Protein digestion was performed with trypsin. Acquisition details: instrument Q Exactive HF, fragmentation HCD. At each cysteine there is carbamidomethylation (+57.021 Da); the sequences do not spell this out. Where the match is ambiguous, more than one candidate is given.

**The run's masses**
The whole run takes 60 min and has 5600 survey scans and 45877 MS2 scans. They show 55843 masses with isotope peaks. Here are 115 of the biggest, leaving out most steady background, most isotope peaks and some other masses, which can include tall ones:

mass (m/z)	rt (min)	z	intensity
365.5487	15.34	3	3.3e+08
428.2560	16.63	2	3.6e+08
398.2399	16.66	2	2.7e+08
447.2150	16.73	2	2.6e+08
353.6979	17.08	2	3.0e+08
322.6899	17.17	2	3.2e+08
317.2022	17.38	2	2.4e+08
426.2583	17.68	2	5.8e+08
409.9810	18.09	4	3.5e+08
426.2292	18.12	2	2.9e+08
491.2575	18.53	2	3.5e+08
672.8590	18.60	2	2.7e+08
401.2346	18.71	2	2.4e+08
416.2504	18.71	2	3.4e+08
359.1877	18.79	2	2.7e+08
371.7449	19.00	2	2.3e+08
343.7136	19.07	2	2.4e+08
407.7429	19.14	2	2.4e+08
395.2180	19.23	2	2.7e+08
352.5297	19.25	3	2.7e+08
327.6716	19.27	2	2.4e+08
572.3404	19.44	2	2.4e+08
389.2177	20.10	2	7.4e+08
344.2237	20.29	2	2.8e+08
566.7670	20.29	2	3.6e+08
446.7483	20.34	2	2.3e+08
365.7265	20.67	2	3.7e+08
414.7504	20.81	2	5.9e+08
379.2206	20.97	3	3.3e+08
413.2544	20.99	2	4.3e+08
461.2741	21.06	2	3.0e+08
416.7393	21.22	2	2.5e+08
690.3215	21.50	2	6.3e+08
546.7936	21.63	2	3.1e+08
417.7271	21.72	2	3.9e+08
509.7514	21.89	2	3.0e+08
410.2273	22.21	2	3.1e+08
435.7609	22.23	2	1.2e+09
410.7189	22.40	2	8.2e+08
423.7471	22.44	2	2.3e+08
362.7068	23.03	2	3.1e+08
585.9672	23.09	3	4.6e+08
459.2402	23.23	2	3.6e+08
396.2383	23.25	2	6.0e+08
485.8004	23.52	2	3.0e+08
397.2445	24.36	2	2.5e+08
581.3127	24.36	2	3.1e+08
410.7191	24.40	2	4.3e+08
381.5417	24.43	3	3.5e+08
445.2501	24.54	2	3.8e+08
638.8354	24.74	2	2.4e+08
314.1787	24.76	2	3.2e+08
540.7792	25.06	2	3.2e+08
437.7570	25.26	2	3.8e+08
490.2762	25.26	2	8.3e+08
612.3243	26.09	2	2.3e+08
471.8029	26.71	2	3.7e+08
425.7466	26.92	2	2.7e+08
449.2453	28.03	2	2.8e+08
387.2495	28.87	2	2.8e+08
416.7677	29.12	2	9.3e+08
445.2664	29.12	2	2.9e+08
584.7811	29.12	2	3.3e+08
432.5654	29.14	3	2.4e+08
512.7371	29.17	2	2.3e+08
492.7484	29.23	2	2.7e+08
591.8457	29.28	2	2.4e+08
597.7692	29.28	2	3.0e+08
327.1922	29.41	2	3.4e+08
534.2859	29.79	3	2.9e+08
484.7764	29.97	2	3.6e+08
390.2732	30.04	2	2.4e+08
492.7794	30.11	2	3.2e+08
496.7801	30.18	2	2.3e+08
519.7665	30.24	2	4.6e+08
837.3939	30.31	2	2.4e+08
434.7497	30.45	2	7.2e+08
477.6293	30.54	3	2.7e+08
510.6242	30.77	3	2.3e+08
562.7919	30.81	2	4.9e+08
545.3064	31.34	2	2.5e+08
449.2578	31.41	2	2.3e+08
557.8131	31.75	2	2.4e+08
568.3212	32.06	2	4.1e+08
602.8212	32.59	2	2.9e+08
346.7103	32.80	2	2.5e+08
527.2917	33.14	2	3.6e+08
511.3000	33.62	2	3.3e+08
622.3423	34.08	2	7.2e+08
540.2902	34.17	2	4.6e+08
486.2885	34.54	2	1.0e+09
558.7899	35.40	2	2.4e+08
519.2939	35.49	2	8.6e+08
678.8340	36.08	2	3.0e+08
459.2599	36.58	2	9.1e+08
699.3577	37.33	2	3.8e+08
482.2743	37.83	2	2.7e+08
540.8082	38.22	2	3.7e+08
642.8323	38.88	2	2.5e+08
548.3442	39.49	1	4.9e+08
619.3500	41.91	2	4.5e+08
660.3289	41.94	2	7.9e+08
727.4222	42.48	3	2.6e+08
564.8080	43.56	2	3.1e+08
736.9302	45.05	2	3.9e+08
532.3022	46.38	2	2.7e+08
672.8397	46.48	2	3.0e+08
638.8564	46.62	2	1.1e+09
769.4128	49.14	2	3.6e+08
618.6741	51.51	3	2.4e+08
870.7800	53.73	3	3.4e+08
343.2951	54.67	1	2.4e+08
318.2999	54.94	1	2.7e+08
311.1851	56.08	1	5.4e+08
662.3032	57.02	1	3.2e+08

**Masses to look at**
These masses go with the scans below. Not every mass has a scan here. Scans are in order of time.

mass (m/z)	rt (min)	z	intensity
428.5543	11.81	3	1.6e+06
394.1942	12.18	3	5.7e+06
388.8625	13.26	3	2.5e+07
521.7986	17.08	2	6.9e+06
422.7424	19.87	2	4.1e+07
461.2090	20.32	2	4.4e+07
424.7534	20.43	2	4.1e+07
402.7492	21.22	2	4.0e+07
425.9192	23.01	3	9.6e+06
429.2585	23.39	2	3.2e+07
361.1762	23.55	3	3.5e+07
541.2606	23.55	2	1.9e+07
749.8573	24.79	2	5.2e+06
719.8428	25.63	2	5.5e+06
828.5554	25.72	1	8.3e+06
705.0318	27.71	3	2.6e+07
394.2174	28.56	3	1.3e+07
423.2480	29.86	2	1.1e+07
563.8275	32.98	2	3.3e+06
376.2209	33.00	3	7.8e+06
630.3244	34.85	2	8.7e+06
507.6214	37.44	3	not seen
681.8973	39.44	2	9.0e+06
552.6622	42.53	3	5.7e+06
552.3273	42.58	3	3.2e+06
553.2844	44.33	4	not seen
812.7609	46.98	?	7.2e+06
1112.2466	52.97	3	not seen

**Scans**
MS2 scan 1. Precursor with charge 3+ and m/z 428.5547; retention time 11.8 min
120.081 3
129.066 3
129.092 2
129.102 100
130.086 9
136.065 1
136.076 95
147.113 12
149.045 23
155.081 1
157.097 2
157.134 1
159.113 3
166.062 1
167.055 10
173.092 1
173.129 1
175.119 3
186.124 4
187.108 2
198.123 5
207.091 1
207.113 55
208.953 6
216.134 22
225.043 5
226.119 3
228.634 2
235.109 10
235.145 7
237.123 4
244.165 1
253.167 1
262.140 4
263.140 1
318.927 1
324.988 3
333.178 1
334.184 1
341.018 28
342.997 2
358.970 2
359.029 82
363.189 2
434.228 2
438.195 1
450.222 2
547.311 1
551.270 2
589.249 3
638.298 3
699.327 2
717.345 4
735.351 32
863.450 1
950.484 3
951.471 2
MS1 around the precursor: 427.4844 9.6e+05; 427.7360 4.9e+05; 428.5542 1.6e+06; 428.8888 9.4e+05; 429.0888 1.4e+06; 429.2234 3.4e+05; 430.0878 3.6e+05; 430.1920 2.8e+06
Peaks accounted for: y1 +K (147.113); y2 +D (262.140); y3 +T (363.189); y4 +S (450.222); y5 +T (551.270); y6 +S (638.298); y7 +P (735.351); y8 +K (863.450); y9 +S (950.484); b2 +AY (235.109); y1-H2O (129.102); y1-NH3 (130.086); y3-H2O²⁺ (173.092); y7-H2O (717.345); a2 (207.113); VS-CO internal (159.113); VS internal (187.108); SK-H2O internal (198.123); SK internal (216.134); YV-CO internal (235.145); YV internal (263.140); PSTSTD internal (589.249); immonium Y (136.076)
Match: AYVSKPSTSTDK
Estimated confidence: high

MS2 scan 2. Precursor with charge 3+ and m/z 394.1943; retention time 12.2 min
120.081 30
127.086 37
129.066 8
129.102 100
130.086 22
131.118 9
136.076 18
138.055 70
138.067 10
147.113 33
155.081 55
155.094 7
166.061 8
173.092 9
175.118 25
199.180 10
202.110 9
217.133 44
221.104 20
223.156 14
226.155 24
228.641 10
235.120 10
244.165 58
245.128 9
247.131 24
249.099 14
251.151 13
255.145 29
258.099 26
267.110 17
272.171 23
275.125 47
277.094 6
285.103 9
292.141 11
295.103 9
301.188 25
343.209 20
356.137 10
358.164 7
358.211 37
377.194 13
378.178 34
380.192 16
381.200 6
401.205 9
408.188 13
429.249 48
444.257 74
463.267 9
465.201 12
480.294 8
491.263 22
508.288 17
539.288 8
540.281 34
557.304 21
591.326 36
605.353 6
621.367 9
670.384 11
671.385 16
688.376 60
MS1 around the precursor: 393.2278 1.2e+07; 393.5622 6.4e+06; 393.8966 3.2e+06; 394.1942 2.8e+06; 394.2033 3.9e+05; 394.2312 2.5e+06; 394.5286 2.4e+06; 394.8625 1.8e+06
Peaks accounted for: y1 +R (175.118); y2 +P (272.171); y3 +A (343.209); y4 +T (444.257); y5 +F (591.326); y6 +P (688.376); b3 +AM[+15.9949]H (356.137); y2-NH3 (255.145); b2-CH4SO (155.081); b3-CH4SO (292.141); immonium F (120.081)
Match: AM[+15.9949]HHPFTAPR
Estimated confidence: high
Further peaks fit a co-eluting peptide: KEHILQAGGPK, 3+, precursor 393.23. Ions: y1 (147.113); y2 (244.165); y3 (301.188); y4 (358.211); y5 (429.249); b4 (508.288); y6 (557.304); b5 (621.367); y7 (670.384)

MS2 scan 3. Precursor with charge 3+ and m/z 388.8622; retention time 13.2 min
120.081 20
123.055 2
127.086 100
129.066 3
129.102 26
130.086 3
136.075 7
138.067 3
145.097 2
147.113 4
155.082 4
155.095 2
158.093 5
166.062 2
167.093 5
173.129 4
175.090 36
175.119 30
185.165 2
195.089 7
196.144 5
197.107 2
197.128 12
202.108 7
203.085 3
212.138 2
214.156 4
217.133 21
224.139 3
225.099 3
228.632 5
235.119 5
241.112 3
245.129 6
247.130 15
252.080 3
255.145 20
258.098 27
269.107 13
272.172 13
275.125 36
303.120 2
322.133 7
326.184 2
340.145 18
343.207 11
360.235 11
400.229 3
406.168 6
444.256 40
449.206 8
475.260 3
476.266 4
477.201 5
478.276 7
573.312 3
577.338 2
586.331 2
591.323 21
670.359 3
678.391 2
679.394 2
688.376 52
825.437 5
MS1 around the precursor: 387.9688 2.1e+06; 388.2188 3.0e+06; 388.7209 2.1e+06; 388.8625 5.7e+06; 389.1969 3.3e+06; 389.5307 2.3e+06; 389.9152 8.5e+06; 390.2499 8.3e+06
Relative to scan 2, the neutral mass is about 16.00 Da lighter. Recurring here: scan 2's y1, y2, y3, y4, y5 and y6. Moved by the same mass: that scan's b3 to 340.145.
Peaks accounted for: y1 +R (175.119); y2 +P (272.172); y3 +A (343.207); y4 +T (444.256); y5 +F (591.323); y6 +P (688.376); y7 +H (825.437); b2 +AM (203.085); b3 +H (340.145); b4 +H (477.201); y1-NH3 (158.093); y2-NH3 (255.145); y3-NH3 (326.184); y5-H2O (573.312); y6-H2O (670.359); b3-H2O (322.133); a2 (175.090); a4 (449.206); PF-CO internal (217.133); HP internal (235.119); MH-CO internal (241.112); PF internal (245.129); HH-CO internal (247.130); MH internal (269.107); HH internal (275.125); MHH internal (406.168); immonium F (120.081)
Match: AMHHPFTAPR
Estimated confidence: high

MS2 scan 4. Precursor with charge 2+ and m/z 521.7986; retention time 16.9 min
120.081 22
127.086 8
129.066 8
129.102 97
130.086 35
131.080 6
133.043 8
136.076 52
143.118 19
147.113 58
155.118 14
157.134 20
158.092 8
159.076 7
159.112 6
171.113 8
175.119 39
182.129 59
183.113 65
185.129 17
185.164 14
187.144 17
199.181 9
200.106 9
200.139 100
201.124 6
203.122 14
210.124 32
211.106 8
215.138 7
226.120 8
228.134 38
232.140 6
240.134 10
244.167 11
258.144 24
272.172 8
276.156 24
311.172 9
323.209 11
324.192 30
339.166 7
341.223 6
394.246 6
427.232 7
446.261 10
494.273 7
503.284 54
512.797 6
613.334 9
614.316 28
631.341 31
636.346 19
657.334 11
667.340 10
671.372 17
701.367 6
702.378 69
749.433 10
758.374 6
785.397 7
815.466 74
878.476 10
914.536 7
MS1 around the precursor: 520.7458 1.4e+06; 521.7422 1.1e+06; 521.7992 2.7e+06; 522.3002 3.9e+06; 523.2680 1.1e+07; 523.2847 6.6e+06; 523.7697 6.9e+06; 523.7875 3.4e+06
Peaks accounted for: y1 +K (147.113); y2 +E (276.156); y4 +GI (446.261); y5 +G (503.284); y6 +Q (631.341); y7 +A (702.378); y8 +L (815.466); y9 +V (914.536); b2 +QV (228.134); b3 +L (341.223); y1-H2O (129.102); y1-NH3 (130.086); y2-H2O (258.144); y6-H2O (613.334); y6-NH3 (614.316); b2-H2O (210.124); b2-NH3 (211.106); b3-H2O (323.209); b3-NH3 (324.192); b4-H2O (394.246); b7-H2O (636.346); b8-H2O (749.433); b9-H2O (878.476); a2 (200.139); precursor-H2O²⁺ (512.797); GI-CO internal (143.118); LA-CO internal (157.134); GI internal (171.113); LA internal (185.129)
Match: QVLAQGGIEK
Estimated confidence: high

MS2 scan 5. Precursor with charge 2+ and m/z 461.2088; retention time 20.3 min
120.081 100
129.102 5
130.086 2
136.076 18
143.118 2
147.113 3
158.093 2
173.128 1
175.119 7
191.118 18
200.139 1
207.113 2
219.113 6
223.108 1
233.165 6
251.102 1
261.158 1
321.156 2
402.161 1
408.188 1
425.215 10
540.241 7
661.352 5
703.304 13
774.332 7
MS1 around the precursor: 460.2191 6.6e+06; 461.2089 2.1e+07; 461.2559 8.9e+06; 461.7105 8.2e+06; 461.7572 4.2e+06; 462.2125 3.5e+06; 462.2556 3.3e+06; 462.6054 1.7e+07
Peaks accounted for: no ion series assigned
Match: none found

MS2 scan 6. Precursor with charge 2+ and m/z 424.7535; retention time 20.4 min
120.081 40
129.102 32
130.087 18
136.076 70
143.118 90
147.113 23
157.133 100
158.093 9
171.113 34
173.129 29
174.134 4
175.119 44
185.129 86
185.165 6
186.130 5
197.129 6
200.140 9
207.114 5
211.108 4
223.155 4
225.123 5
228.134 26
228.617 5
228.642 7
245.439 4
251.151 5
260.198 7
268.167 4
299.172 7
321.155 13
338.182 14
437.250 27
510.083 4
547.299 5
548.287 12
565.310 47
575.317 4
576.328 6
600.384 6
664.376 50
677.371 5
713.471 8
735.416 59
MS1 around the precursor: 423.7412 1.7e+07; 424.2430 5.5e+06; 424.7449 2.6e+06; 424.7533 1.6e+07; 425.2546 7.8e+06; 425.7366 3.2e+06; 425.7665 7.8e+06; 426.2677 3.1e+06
Peaks accounted for: y1 +R (175.119); y2 +Y (338.182); y3 +V (437.250); y4 +Q (565.310); y5 +V (664.376); y6 +A (735.416); b2 +LA (185.129); y1-NH3 (158.093); y2-NH3 (321.155); y4-H2O (547.299); y4-NH3 (548.287); a2 (157.133); AV-CO internal (143.118); AV internal (171.113); VQ-CO internal (200.140); VQ internal (228.134); AVQ internal (299.172); immonium Y (136.076); b2+i (186.130)
Match: LAVQVYR
Estimated confidence: low
Not ruled out: IAVQVYR - low

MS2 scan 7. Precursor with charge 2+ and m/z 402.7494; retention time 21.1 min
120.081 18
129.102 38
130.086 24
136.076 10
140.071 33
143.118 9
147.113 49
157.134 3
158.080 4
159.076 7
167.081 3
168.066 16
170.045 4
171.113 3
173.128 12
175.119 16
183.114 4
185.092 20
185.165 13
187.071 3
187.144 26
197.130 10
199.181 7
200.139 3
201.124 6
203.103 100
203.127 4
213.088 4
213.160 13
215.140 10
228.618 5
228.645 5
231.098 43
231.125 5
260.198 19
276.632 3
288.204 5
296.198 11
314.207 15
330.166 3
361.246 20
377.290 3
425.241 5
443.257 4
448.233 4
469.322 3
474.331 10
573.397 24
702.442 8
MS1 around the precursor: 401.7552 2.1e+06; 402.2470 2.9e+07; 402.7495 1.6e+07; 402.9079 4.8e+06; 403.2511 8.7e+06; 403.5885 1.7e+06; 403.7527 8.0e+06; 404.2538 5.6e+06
Peaks accounted for: y1 +K (147.113); y2 +I (260.198); y3 +T (361.246); y4 +L (474.331); y5 +V (573.397); y6 +E (702.442); b2 +TE (231.098); b3 +V (330.166); b4 +L (443.257); y1-H2O (129.102); y1-NH3 (130.086); b2-H2O (213.088); b4-H2O (425.241); a2 (203.103); VL-CO internal (185.165); LT-CO internal (187.144); LT-H2O internal (197.130); VL internal (213.160); LT internal (215.140); VLT-H2O internal (296.198); VLT internal (314.207)
Match: TEVLTIK with an M+1 precursor
Estimated confidence: high

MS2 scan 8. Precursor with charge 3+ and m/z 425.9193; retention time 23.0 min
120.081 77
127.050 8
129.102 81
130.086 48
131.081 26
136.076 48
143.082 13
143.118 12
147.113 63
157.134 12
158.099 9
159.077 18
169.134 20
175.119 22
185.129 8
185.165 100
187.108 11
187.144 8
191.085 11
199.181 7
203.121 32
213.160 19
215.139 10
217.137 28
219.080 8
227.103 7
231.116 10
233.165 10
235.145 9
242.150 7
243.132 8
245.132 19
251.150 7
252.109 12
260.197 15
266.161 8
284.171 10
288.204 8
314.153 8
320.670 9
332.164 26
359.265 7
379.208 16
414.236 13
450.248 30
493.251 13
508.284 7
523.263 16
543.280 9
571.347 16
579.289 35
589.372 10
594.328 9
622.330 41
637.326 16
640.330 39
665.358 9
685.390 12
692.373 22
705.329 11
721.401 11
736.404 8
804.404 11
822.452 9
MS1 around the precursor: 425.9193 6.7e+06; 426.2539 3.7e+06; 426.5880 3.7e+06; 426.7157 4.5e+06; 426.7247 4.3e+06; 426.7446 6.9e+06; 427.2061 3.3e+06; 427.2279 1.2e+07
Peaks accounted for: y1 +K (147.113); y2 +L (260.197); y3 +V (359.265); y5 +PD (571.347); y6 +N (685.390); y7 +H (822.452); b2 +VI (213.160); y1-H2O (129.102); y1-NH3 (130.086); b9-H2O²⁺ (450.248); a2 (185.165); IAG internal (242.150); AGIH internal (379.208)
Match: VIAGIHNPDVLK
Estimated confidence: fairly high

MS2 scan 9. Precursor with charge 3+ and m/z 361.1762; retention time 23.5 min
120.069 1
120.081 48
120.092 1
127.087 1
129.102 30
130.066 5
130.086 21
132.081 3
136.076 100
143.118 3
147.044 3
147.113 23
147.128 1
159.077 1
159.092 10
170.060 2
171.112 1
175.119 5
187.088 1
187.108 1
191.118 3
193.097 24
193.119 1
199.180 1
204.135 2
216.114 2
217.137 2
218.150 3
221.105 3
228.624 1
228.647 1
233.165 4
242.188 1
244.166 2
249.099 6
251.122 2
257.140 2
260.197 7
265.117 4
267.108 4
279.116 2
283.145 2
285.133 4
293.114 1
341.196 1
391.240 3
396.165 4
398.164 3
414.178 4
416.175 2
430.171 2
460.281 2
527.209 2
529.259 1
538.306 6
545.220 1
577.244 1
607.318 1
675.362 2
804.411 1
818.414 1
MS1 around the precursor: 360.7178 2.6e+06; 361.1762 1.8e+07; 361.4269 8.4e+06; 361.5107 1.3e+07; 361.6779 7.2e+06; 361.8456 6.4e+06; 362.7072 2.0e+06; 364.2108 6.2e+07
Peaks accounted for: y1 +K (147.113); y2 +L (260.197); y3 +M (391.240); y4 +F (538.306); y5 +H (675.362); y6 +E (804.411); y1-H2O (129.102); y1-NH3 (130.086); y2-H2O (242.188); EH-H2O internal (249.099); FM-CO internal (251.122); HF-CO internal (257.140); YE-CO internal (265.117); EH internal (267.108); FM internal (279.116); HF internal (285.133); YE internal (293.114); EHF-H2O internal (396.165); EHF internal (414.178); HFM internal (416.175); YEH internal (430.171); HFML internal (529.259); EHFM internal (545.220); YEHF internal (577.244); immonium F (120.081); immonium Y (136.076)
Match: GGYEHFMLK
Estimated confidence: high

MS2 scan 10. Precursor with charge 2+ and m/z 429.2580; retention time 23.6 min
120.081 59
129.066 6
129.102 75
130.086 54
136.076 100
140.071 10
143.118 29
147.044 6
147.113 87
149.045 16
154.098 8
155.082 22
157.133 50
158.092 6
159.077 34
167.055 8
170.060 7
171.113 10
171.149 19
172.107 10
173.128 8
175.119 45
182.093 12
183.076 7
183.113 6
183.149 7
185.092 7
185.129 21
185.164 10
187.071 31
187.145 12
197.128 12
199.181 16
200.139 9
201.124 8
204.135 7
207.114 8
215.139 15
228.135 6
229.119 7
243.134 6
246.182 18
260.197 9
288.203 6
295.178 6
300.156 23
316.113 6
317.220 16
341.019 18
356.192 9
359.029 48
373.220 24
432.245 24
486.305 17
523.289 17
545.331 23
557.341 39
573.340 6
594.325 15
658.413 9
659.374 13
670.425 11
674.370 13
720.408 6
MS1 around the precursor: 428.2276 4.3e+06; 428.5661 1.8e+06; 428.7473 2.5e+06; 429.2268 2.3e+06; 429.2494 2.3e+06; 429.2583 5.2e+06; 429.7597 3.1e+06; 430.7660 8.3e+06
Peaks accounted for: y1 +K (147.113); y2 +V (246.182); y3 +A (317.220); y4 +D (432.245); y5 +L (545.331); y6 +L (658.413); y1-H2O (129.102); y1-NH3 (130.086); b2-H2O (182.093); b2-NH3 (183.076); b3-H2O (295.178); b5-H2O (523.289); b6-H2O (594.325); a2 (172.107); LDA internal (300.156)
Match: QALLDAVK
Estimated confidence: high

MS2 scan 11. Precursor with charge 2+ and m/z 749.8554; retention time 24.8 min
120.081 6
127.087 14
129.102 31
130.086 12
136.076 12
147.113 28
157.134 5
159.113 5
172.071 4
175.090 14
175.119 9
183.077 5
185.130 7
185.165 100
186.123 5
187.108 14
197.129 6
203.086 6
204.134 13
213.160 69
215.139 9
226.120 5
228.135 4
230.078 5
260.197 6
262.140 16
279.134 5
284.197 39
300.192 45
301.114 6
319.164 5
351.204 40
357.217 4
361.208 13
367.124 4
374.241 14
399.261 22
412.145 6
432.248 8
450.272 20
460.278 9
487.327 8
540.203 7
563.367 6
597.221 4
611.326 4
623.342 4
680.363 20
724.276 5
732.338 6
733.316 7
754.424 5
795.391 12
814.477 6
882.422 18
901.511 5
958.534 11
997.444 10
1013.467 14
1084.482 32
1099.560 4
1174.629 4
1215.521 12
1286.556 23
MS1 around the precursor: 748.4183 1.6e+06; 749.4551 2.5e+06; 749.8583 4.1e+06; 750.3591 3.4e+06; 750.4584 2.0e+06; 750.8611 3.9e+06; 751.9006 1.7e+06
Peaks accounted for: y1 +K (147.113); y2 +D (262.140); y3 +V (361.208); y4 +V (460.278); y5 +Y (623.342); y6 +G (680.363); y7 +N[+0.9840] (795.391); y8 +S (882.422); y9 +D (997.444); y10 +S (1084.482); y11 +M (1215.521); y12 +A (1286.556); b2 +VI (213.160); b3 +A (284.197); y1-H2O (129.102); y1-NH3 (130.086); a2 (185.165); IA-CO internal (157.134); AM-CO internal (175.090); IA internal (185.130); AM internal (203.086); immonium Y (136.076)
Match: VIAMSDSN[+0.9840]GYVVDK
Estimated confidence: high

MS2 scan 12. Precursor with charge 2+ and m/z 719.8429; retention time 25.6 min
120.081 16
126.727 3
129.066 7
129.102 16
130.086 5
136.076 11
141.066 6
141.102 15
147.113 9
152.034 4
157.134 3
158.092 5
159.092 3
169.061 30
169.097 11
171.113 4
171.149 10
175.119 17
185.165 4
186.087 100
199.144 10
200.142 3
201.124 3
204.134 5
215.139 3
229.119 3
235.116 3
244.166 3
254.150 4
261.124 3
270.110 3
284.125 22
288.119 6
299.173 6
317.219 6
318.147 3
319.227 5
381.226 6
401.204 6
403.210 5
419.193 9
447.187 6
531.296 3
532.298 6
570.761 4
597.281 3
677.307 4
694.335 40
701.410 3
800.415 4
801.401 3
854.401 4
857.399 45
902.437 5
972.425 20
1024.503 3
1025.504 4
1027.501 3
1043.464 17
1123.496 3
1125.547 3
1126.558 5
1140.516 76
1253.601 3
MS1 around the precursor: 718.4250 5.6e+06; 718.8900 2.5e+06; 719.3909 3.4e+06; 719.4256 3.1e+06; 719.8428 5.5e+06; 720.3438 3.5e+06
Peaks accounted for: y1 +R (175.119); y4 +YCV (597.281); y5 +P (694.335); y6 +Y (857.399); y7 +D (972.425); y8 +A (1043.464); y9 +P (1140.516); y9²⁺ (570.761); y10 +I (1253.601); b2 +GQ (186.087); b3 +I (299.173); y5-NH3 (677.307); y9-NH3 (1123.496); b2-NH3 (169.061); a2 (158.092); PA-CO internal (141.102); PA internal (169.097); YP internal (261.124); PAD internal (284.125); PADY internal (447.187); immonium Y (136.076)
Match: GQIPADYPYCVR
Estimated confidence: high

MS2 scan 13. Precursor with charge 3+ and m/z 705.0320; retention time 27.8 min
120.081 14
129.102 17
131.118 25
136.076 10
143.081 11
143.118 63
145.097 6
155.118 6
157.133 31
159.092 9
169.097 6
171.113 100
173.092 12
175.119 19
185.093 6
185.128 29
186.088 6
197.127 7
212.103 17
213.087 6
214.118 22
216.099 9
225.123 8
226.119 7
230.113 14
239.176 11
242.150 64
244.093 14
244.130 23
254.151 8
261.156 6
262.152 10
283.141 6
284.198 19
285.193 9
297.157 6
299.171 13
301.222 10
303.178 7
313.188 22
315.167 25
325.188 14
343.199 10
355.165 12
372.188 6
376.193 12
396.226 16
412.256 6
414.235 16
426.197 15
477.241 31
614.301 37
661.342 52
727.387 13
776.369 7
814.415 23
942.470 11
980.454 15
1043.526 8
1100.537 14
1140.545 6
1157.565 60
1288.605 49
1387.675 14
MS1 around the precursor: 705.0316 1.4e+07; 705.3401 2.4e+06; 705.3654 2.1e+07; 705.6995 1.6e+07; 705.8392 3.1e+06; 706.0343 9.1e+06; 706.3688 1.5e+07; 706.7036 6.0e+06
Peaks accounted for: y1 +R (175.119); y2 +S (262.152); y3 +N (376.193); y4 +T (477.241); y5 +H (614.301); y6 +L (727.387); y7 +S (814.415); y8 +Q (942.470); y9 +T (1043.526); y10 +G (1100.537); y11 +G (1157.565); y12 +M (1288.605); y13 +V (1387.675); b2 +VA (171.113); b3 +L (284.198); b4 +Q (412.256); y11-NH3 (1140.545); a2 (143.118); AA internal (143.081); TA-CO internal (145.097); AL-CO internal (157.133); TA internal (173.092); AL internal (185.128); QT-H2O internal (212.103); AAA internal (214.118); QS internal (216.099); TAA-H2O internal (226.119); QT internal (230.113); LQ internal (242.150); TAA internal (244.130); ALQ internal (313.188); TAAA internal (315.167); LQT-H2O internal (325.188); LQT internal (343.199); QTAA internal (372.188); ALQT internal (414.235)
Match: VALQTAAAVMGGTQSLHTNSR
Estimated confidence: high

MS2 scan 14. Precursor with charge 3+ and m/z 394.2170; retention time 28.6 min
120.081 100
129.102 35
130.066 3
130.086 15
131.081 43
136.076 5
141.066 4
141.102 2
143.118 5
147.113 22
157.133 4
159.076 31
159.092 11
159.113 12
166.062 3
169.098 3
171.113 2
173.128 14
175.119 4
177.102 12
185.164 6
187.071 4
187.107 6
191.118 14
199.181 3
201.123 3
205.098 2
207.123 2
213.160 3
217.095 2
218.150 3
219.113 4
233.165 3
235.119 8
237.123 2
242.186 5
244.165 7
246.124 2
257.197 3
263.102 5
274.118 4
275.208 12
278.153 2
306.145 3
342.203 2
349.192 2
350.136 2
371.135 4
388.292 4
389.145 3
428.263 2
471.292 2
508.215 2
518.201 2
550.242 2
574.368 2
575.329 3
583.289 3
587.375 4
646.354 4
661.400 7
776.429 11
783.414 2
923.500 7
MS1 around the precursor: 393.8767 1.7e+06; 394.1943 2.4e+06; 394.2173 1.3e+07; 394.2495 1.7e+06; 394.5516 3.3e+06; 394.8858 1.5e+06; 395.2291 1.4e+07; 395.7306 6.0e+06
Peaks accounted for: y1 +K (147.113); y2 +K (275.208); y3 +I (388.292); y4 +W (574.368); y5 +S (661.400); y6 +D (776.429); y7 +F (923.500); b2 +VS (187.107); y1-H2O (129.102); y1-NH3 (130.086); y2-H2O (257.197); b2-H2O (169.098); a2 (159.113); SA-CO internal (131.081); SA-H2O internal (141.066); SA internal (159.076); AF-CO internal (191.118); AF internal (219.113); IK internal (242.186); SW-CO internal (246.124); FD internal (263.102); SW internal (274.118); SAF internal (306.145); FDS internal (350.136); DSW-H2O internal (371.135); DSW internal (389.145); WIK internal (428.263); immonium F (120.081); immonium W (159.092)
Match: VSAFDSWIKK
Estimated confidence: high

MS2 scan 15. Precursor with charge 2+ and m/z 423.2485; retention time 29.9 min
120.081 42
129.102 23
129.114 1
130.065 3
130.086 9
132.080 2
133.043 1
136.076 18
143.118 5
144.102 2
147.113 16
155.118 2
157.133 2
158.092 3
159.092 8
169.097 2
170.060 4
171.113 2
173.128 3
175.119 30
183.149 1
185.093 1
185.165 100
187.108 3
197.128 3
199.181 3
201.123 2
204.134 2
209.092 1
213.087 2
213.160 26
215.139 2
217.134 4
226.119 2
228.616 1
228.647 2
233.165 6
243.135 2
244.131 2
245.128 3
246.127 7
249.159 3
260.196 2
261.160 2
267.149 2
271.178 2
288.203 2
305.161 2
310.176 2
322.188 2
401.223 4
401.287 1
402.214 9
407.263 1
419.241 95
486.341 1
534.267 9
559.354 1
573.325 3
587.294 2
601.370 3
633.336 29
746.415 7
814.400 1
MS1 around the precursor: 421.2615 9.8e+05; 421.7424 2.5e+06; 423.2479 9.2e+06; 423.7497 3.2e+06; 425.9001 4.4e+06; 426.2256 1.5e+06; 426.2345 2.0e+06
Peaks accounted for: y1 +R (175.119); y2 +F (322.188); y3 +P (419.241); y4 +D (534.267); y5 +V (633.336); y6 +I (746.415); b2 +VI (213.160); y1-NH3 (158.092); y2-NH3 (305.161); y3-NH3 (402.214); a2 (185.165); DP-CO internal (185.093); DP internal (213.087); PF-CO internal (217.134); PF internal (245.128); immonium F (120.081); immonium R (129.114)
Match: VIVDPFR
Estimated confidence: fairly high

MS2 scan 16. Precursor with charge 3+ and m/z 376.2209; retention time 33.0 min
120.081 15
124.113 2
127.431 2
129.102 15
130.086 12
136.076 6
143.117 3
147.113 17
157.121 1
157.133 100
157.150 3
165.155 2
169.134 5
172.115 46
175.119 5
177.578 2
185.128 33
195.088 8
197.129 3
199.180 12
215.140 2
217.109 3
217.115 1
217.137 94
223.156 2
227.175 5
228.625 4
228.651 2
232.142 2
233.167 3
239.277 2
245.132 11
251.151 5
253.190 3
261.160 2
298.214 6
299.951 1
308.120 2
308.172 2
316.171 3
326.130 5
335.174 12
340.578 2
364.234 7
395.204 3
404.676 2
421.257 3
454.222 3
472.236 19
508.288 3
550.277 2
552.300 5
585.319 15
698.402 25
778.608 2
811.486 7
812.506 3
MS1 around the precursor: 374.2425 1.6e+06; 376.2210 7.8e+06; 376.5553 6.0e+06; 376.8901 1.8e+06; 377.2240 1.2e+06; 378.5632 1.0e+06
Peaks accounted for: y1 +K (147.113); y3 +GM (335.174); y4 +H (472.236); y5 +L (585.319); y6 +L (698.402); y7 +I (811.486); b2 +ML (245.132); b3 +A (316.171); y1-H2O (129.102); y1-NH3 (130.086); y4-H2O (454.222); a2 (217.137); LAI internal (298.214); LHG internal (308.172); HGM internal (326.130); LLH internal (364.234); LLHG internal (421.257)
Match: MLAILLHGMK
Estimated confidence: high

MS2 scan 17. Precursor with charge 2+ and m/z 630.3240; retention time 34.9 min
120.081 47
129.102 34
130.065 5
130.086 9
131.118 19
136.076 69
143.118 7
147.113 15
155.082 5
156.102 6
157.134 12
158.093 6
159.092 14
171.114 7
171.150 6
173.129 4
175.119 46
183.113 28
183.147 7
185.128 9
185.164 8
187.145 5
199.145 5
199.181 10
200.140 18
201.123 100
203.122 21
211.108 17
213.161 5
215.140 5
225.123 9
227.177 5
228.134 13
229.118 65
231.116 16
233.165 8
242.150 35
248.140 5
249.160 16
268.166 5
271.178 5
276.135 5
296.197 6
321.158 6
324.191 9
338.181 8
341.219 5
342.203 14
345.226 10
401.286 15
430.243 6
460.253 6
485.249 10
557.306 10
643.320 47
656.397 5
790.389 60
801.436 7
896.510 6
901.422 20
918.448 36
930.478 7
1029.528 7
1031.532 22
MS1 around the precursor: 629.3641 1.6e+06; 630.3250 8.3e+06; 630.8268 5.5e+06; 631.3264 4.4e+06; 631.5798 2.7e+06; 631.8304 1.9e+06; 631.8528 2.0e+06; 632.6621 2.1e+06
Peaks accounted for: y1 +R (175.119); y2 +Y (338.181); y3 +F (485.249); y5 +GT (643.320); y6 +F (790.389); y7 +Q (918.448); y8 +I (1031.532); b2 +EV (229.118); b3 +I (342.203); y1-NH3 (158.093); y2-NH3 (321.158); y7-NH3 (901.422); b2-H2O (211.108); b3-H2O (324.191); a2 (201.123); VI-CO internal (185.164); VI internal (213.161); IQ internal (242.150); QF-CO internal (248.140); QF internal (276.135); VIQ internal (341.219); immonium F (120.081); immonium Y (136.076)
Match: EVIQFGTFYR
Estimated confidence: high

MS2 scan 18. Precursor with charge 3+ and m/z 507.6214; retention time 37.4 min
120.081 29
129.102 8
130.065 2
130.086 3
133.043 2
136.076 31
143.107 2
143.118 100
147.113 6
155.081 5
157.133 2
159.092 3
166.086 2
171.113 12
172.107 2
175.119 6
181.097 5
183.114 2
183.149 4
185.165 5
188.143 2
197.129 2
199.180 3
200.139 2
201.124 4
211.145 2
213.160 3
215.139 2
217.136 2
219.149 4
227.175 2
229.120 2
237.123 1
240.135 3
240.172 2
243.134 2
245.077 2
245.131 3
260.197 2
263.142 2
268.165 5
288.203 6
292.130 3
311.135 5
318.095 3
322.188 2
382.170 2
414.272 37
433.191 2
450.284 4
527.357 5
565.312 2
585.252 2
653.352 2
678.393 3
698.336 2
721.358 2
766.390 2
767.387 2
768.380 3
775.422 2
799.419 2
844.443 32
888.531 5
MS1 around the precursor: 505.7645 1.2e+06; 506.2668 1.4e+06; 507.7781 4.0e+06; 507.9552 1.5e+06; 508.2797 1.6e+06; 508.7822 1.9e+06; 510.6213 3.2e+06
Peaks accounted for: y1 +K (147.113); y3 +FR (450.284); y4 +D (565.312); y5 +L (678.393); y7 +PL (888.531); b2 +YQ (292.130); y1-H2O (129.102); y1-NH3 (130.086); y3-NH3²⁺ (217.136); immonium F (120.081); immonium Y (136.076)
Match: YQVLEPLLDFRK
Estimated confidence: medium

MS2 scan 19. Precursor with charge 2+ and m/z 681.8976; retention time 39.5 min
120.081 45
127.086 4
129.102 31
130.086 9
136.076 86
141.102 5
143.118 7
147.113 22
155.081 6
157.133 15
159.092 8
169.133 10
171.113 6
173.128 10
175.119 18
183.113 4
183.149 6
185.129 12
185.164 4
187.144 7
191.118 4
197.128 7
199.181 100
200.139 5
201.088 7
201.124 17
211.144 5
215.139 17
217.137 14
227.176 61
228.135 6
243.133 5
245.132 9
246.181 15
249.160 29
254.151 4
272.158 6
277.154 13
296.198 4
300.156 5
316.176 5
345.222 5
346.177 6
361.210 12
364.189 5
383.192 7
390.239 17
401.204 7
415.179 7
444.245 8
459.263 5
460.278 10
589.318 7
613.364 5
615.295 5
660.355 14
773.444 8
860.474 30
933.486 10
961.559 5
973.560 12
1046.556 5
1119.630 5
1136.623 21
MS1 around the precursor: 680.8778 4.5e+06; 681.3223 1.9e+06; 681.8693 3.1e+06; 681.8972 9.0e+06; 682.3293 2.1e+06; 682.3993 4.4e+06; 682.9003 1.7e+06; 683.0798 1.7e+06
Peaks accounted for: y1 +K (147.113); y2 +V (246.181); y3 +D (361.210); y4 +V (460.278); y5 +E (589.318); y6 +A (660.355); y7 +L (773.444); y8 +S (860.474); y9 +L (973.560); y10 +Y (1136.623); b2 +II (227.176); b3 +Y (390.239); y1-H2O (129.102); y1-NH3 (130.086); a2 (199.181); LA-CO internal (157.133); LS-CO internal (173.128); LS-H2O internal (183.113); LA internal (185.129); AE internal (201.088); LS internal (201.124); IY-CO internal (249.160); SLA-H2O internal (254.151); SLA internal (272.158); IY internal (277.154); AEV internal (300.156); YLS-H2O internal (346.177); YLS internal (364.189); SLAE internal (401.204); immonium Y (136.076)
Match: IIYLSLAEVDVK
Estimated confidence: high

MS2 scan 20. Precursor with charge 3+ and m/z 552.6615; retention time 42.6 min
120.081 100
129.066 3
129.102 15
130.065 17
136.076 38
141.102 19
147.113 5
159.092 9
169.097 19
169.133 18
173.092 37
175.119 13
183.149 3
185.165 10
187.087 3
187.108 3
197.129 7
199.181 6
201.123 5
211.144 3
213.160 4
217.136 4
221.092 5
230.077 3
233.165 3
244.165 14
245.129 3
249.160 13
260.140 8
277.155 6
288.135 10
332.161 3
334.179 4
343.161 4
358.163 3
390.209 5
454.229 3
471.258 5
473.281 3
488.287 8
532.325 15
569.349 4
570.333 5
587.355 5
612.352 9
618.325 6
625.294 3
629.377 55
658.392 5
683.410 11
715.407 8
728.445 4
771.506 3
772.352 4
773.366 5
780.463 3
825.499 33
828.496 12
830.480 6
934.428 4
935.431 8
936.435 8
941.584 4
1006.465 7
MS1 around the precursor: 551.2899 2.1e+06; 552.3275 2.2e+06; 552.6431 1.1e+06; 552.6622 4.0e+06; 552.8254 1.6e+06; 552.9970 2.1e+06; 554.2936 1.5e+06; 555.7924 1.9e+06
Peaks accounted for: y1 +R (175.119); y4 +PLF (532.325); y5 +P (629.377); y6 +V (728.445); y7 +P (825.499); b2 +VI (213.160); b6 (683.410); b7 +F (830.480); y5-NH3 (612.352); b5-NH3²⁺ (277.155); b12-H2O²⁺ (658.392); a2 (185.165); PV-CO internal (169.133); PL-CO internal (183.149); PV internal (197.129); PL internal (211.144); FP-CO internal (217.136); DN internal (230.077); FP internal (245.129); DNL internal (343.161); IKDN internal (471.258); immonium F (120.081)
Match: VIKDNLFPVPPLFR with an M+1 precursor
Estimated confidence: high

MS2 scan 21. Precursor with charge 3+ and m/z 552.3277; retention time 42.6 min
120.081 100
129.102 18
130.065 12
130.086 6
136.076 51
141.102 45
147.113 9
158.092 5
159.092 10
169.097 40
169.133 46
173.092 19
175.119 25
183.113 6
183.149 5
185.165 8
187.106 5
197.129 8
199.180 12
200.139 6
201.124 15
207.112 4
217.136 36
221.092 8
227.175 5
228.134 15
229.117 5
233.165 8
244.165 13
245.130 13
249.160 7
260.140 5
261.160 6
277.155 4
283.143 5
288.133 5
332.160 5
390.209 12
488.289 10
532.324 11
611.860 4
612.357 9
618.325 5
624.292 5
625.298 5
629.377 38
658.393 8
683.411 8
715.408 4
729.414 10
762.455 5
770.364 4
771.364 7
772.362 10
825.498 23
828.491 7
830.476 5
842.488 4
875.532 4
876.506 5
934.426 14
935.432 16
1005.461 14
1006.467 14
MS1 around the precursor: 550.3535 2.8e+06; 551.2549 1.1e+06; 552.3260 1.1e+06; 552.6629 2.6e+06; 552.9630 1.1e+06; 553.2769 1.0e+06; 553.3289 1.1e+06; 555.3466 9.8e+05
Peaks accounted for: y1 +R (175.119); y4 +PLF (532.324); y5 +P (629.377); y7 +PV (825.498); b6 (683.411); b7 +F (830.476); y1-NH3 (158.092); b5-NH3²⁺ (277.155); b12-H2O²⁺ (658.393); a2 (185.165); immonium F (120.081)
Match: VIKDNLFPVPPLFR
Estimated confidence: fairly high

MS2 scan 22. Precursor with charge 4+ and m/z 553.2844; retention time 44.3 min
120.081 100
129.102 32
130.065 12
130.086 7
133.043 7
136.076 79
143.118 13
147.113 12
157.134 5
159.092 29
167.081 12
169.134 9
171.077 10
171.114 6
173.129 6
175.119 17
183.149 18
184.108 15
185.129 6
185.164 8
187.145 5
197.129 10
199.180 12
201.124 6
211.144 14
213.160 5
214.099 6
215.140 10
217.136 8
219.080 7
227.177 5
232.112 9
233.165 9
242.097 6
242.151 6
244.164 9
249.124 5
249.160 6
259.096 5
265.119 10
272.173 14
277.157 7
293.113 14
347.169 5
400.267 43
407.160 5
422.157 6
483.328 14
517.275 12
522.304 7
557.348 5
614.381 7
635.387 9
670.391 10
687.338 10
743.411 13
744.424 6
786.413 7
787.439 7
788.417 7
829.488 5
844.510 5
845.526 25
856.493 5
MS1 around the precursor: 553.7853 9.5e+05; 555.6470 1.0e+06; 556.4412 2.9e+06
Peaks accounted for: y1 +K (147.113); y3 +PR (400.267); y6 +GDD (687.338); y7 +V (786.413); b5 (483.328); b7 +ME (743.411); b8 +I (856.493); y1-H2O (129.102); y1-NH3 (130.086); b5-H2O²⁺ (233.165); LAG internal (242.151); YEE internal (422.157); immonium F (120.081); immonium Y (136.076)
Match: KLAGIMEIYEEFVGDDPRK
Estimated confidence: fairly high

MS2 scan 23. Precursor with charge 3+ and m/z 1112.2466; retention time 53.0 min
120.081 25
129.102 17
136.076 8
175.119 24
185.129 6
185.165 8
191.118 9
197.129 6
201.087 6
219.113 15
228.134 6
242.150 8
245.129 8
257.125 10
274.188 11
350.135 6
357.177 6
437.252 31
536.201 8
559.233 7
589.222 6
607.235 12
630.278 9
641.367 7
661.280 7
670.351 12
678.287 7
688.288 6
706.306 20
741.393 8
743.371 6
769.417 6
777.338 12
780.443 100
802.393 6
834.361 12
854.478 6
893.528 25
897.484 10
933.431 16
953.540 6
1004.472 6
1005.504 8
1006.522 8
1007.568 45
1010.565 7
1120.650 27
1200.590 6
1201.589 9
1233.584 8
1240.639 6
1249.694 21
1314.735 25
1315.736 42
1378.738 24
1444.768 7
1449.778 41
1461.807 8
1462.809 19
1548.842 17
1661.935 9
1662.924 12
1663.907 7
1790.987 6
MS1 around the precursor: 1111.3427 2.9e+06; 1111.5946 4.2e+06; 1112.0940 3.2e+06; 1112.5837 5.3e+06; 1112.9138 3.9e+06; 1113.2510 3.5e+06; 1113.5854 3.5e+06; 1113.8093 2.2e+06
Peaks accounted for: y1 +R (175.119); y2 +V (274.188); y3 +Y (437.252); y6 +PFV (780.443); y7 +L (893.528); y8 +N (1007.568); y9 +L (1120.650); y10 +E (1249.694); y11 +E (1378.738); y12 +A (1449.778); y13 +V (1548.842); y14 +L (1661.935); b3 +FSD (350.135); b5 +AD (536.201); b6 +A (607.235); b7 +V (706.306); b8 +A (777.338); b9 +G (834.361); b10 +V (933.431); b11 +A (1004.472); b14 +TGA (1233.584); b6-H2O (589.222); b7-H2O (688.288); AI internal (185.129); AE internal (201.087); LN internal (228.134); AVA internal (242.150); PF internal (245.129); AQG internal (257.125); ELN internal (357.177); immonium F (120.081); immonium Y (136.076)
Match: FSDADAVAGVATGAIAQGALVAEELNLPFVYVR
Estimated confidence: high

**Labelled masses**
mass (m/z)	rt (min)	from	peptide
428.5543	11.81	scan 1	AYVSKPSTSTDK
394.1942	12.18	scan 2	AM[+15.9949]HHPFTAPR
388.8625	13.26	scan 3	AMHHPFTAPR
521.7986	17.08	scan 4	QVLAQGGIEK
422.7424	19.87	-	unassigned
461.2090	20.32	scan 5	unassigned
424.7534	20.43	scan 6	LAVQVYR (I or L uncertain)
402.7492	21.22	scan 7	TEVLTIK with an M+1 precursor
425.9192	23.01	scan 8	VIAGIHNPDVLK
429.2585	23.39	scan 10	QALLDAVK
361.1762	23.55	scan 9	GGYEHFMLK
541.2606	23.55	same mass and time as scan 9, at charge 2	GGYEHFMLK
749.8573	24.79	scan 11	VIAMSDSN[+0.9840]GYVVDK
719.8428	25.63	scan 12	GQIPADYPYCVR
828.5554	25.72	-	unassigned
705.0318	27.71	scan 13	VALQTAAAVMGGTQSLHTNSR
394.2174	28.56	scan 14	VSAFDSWIKK
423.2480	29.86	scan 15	VIVDPFR
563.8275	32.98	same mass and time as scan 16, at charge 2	MLAILLHGMK
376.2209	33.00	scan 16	MLAILLHGMK
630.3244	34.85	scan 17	EVIQFGTFYR
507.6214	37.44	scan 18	YQVLEPLLDFRK (uncertain)
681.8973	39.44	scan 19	IIYLSLAEVDVK
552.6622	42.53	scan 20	VIKDNLFPVPPLFR with an M+1 precursor
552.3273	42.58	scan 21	VIKDNLFPVPPLFR
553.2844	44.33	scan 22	KLAGIMEIYEEFVGDDPRK
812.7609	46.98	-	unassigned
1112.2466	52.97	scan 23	FSDADAVAGVATGAIAQGALVAEELNLPFVYVR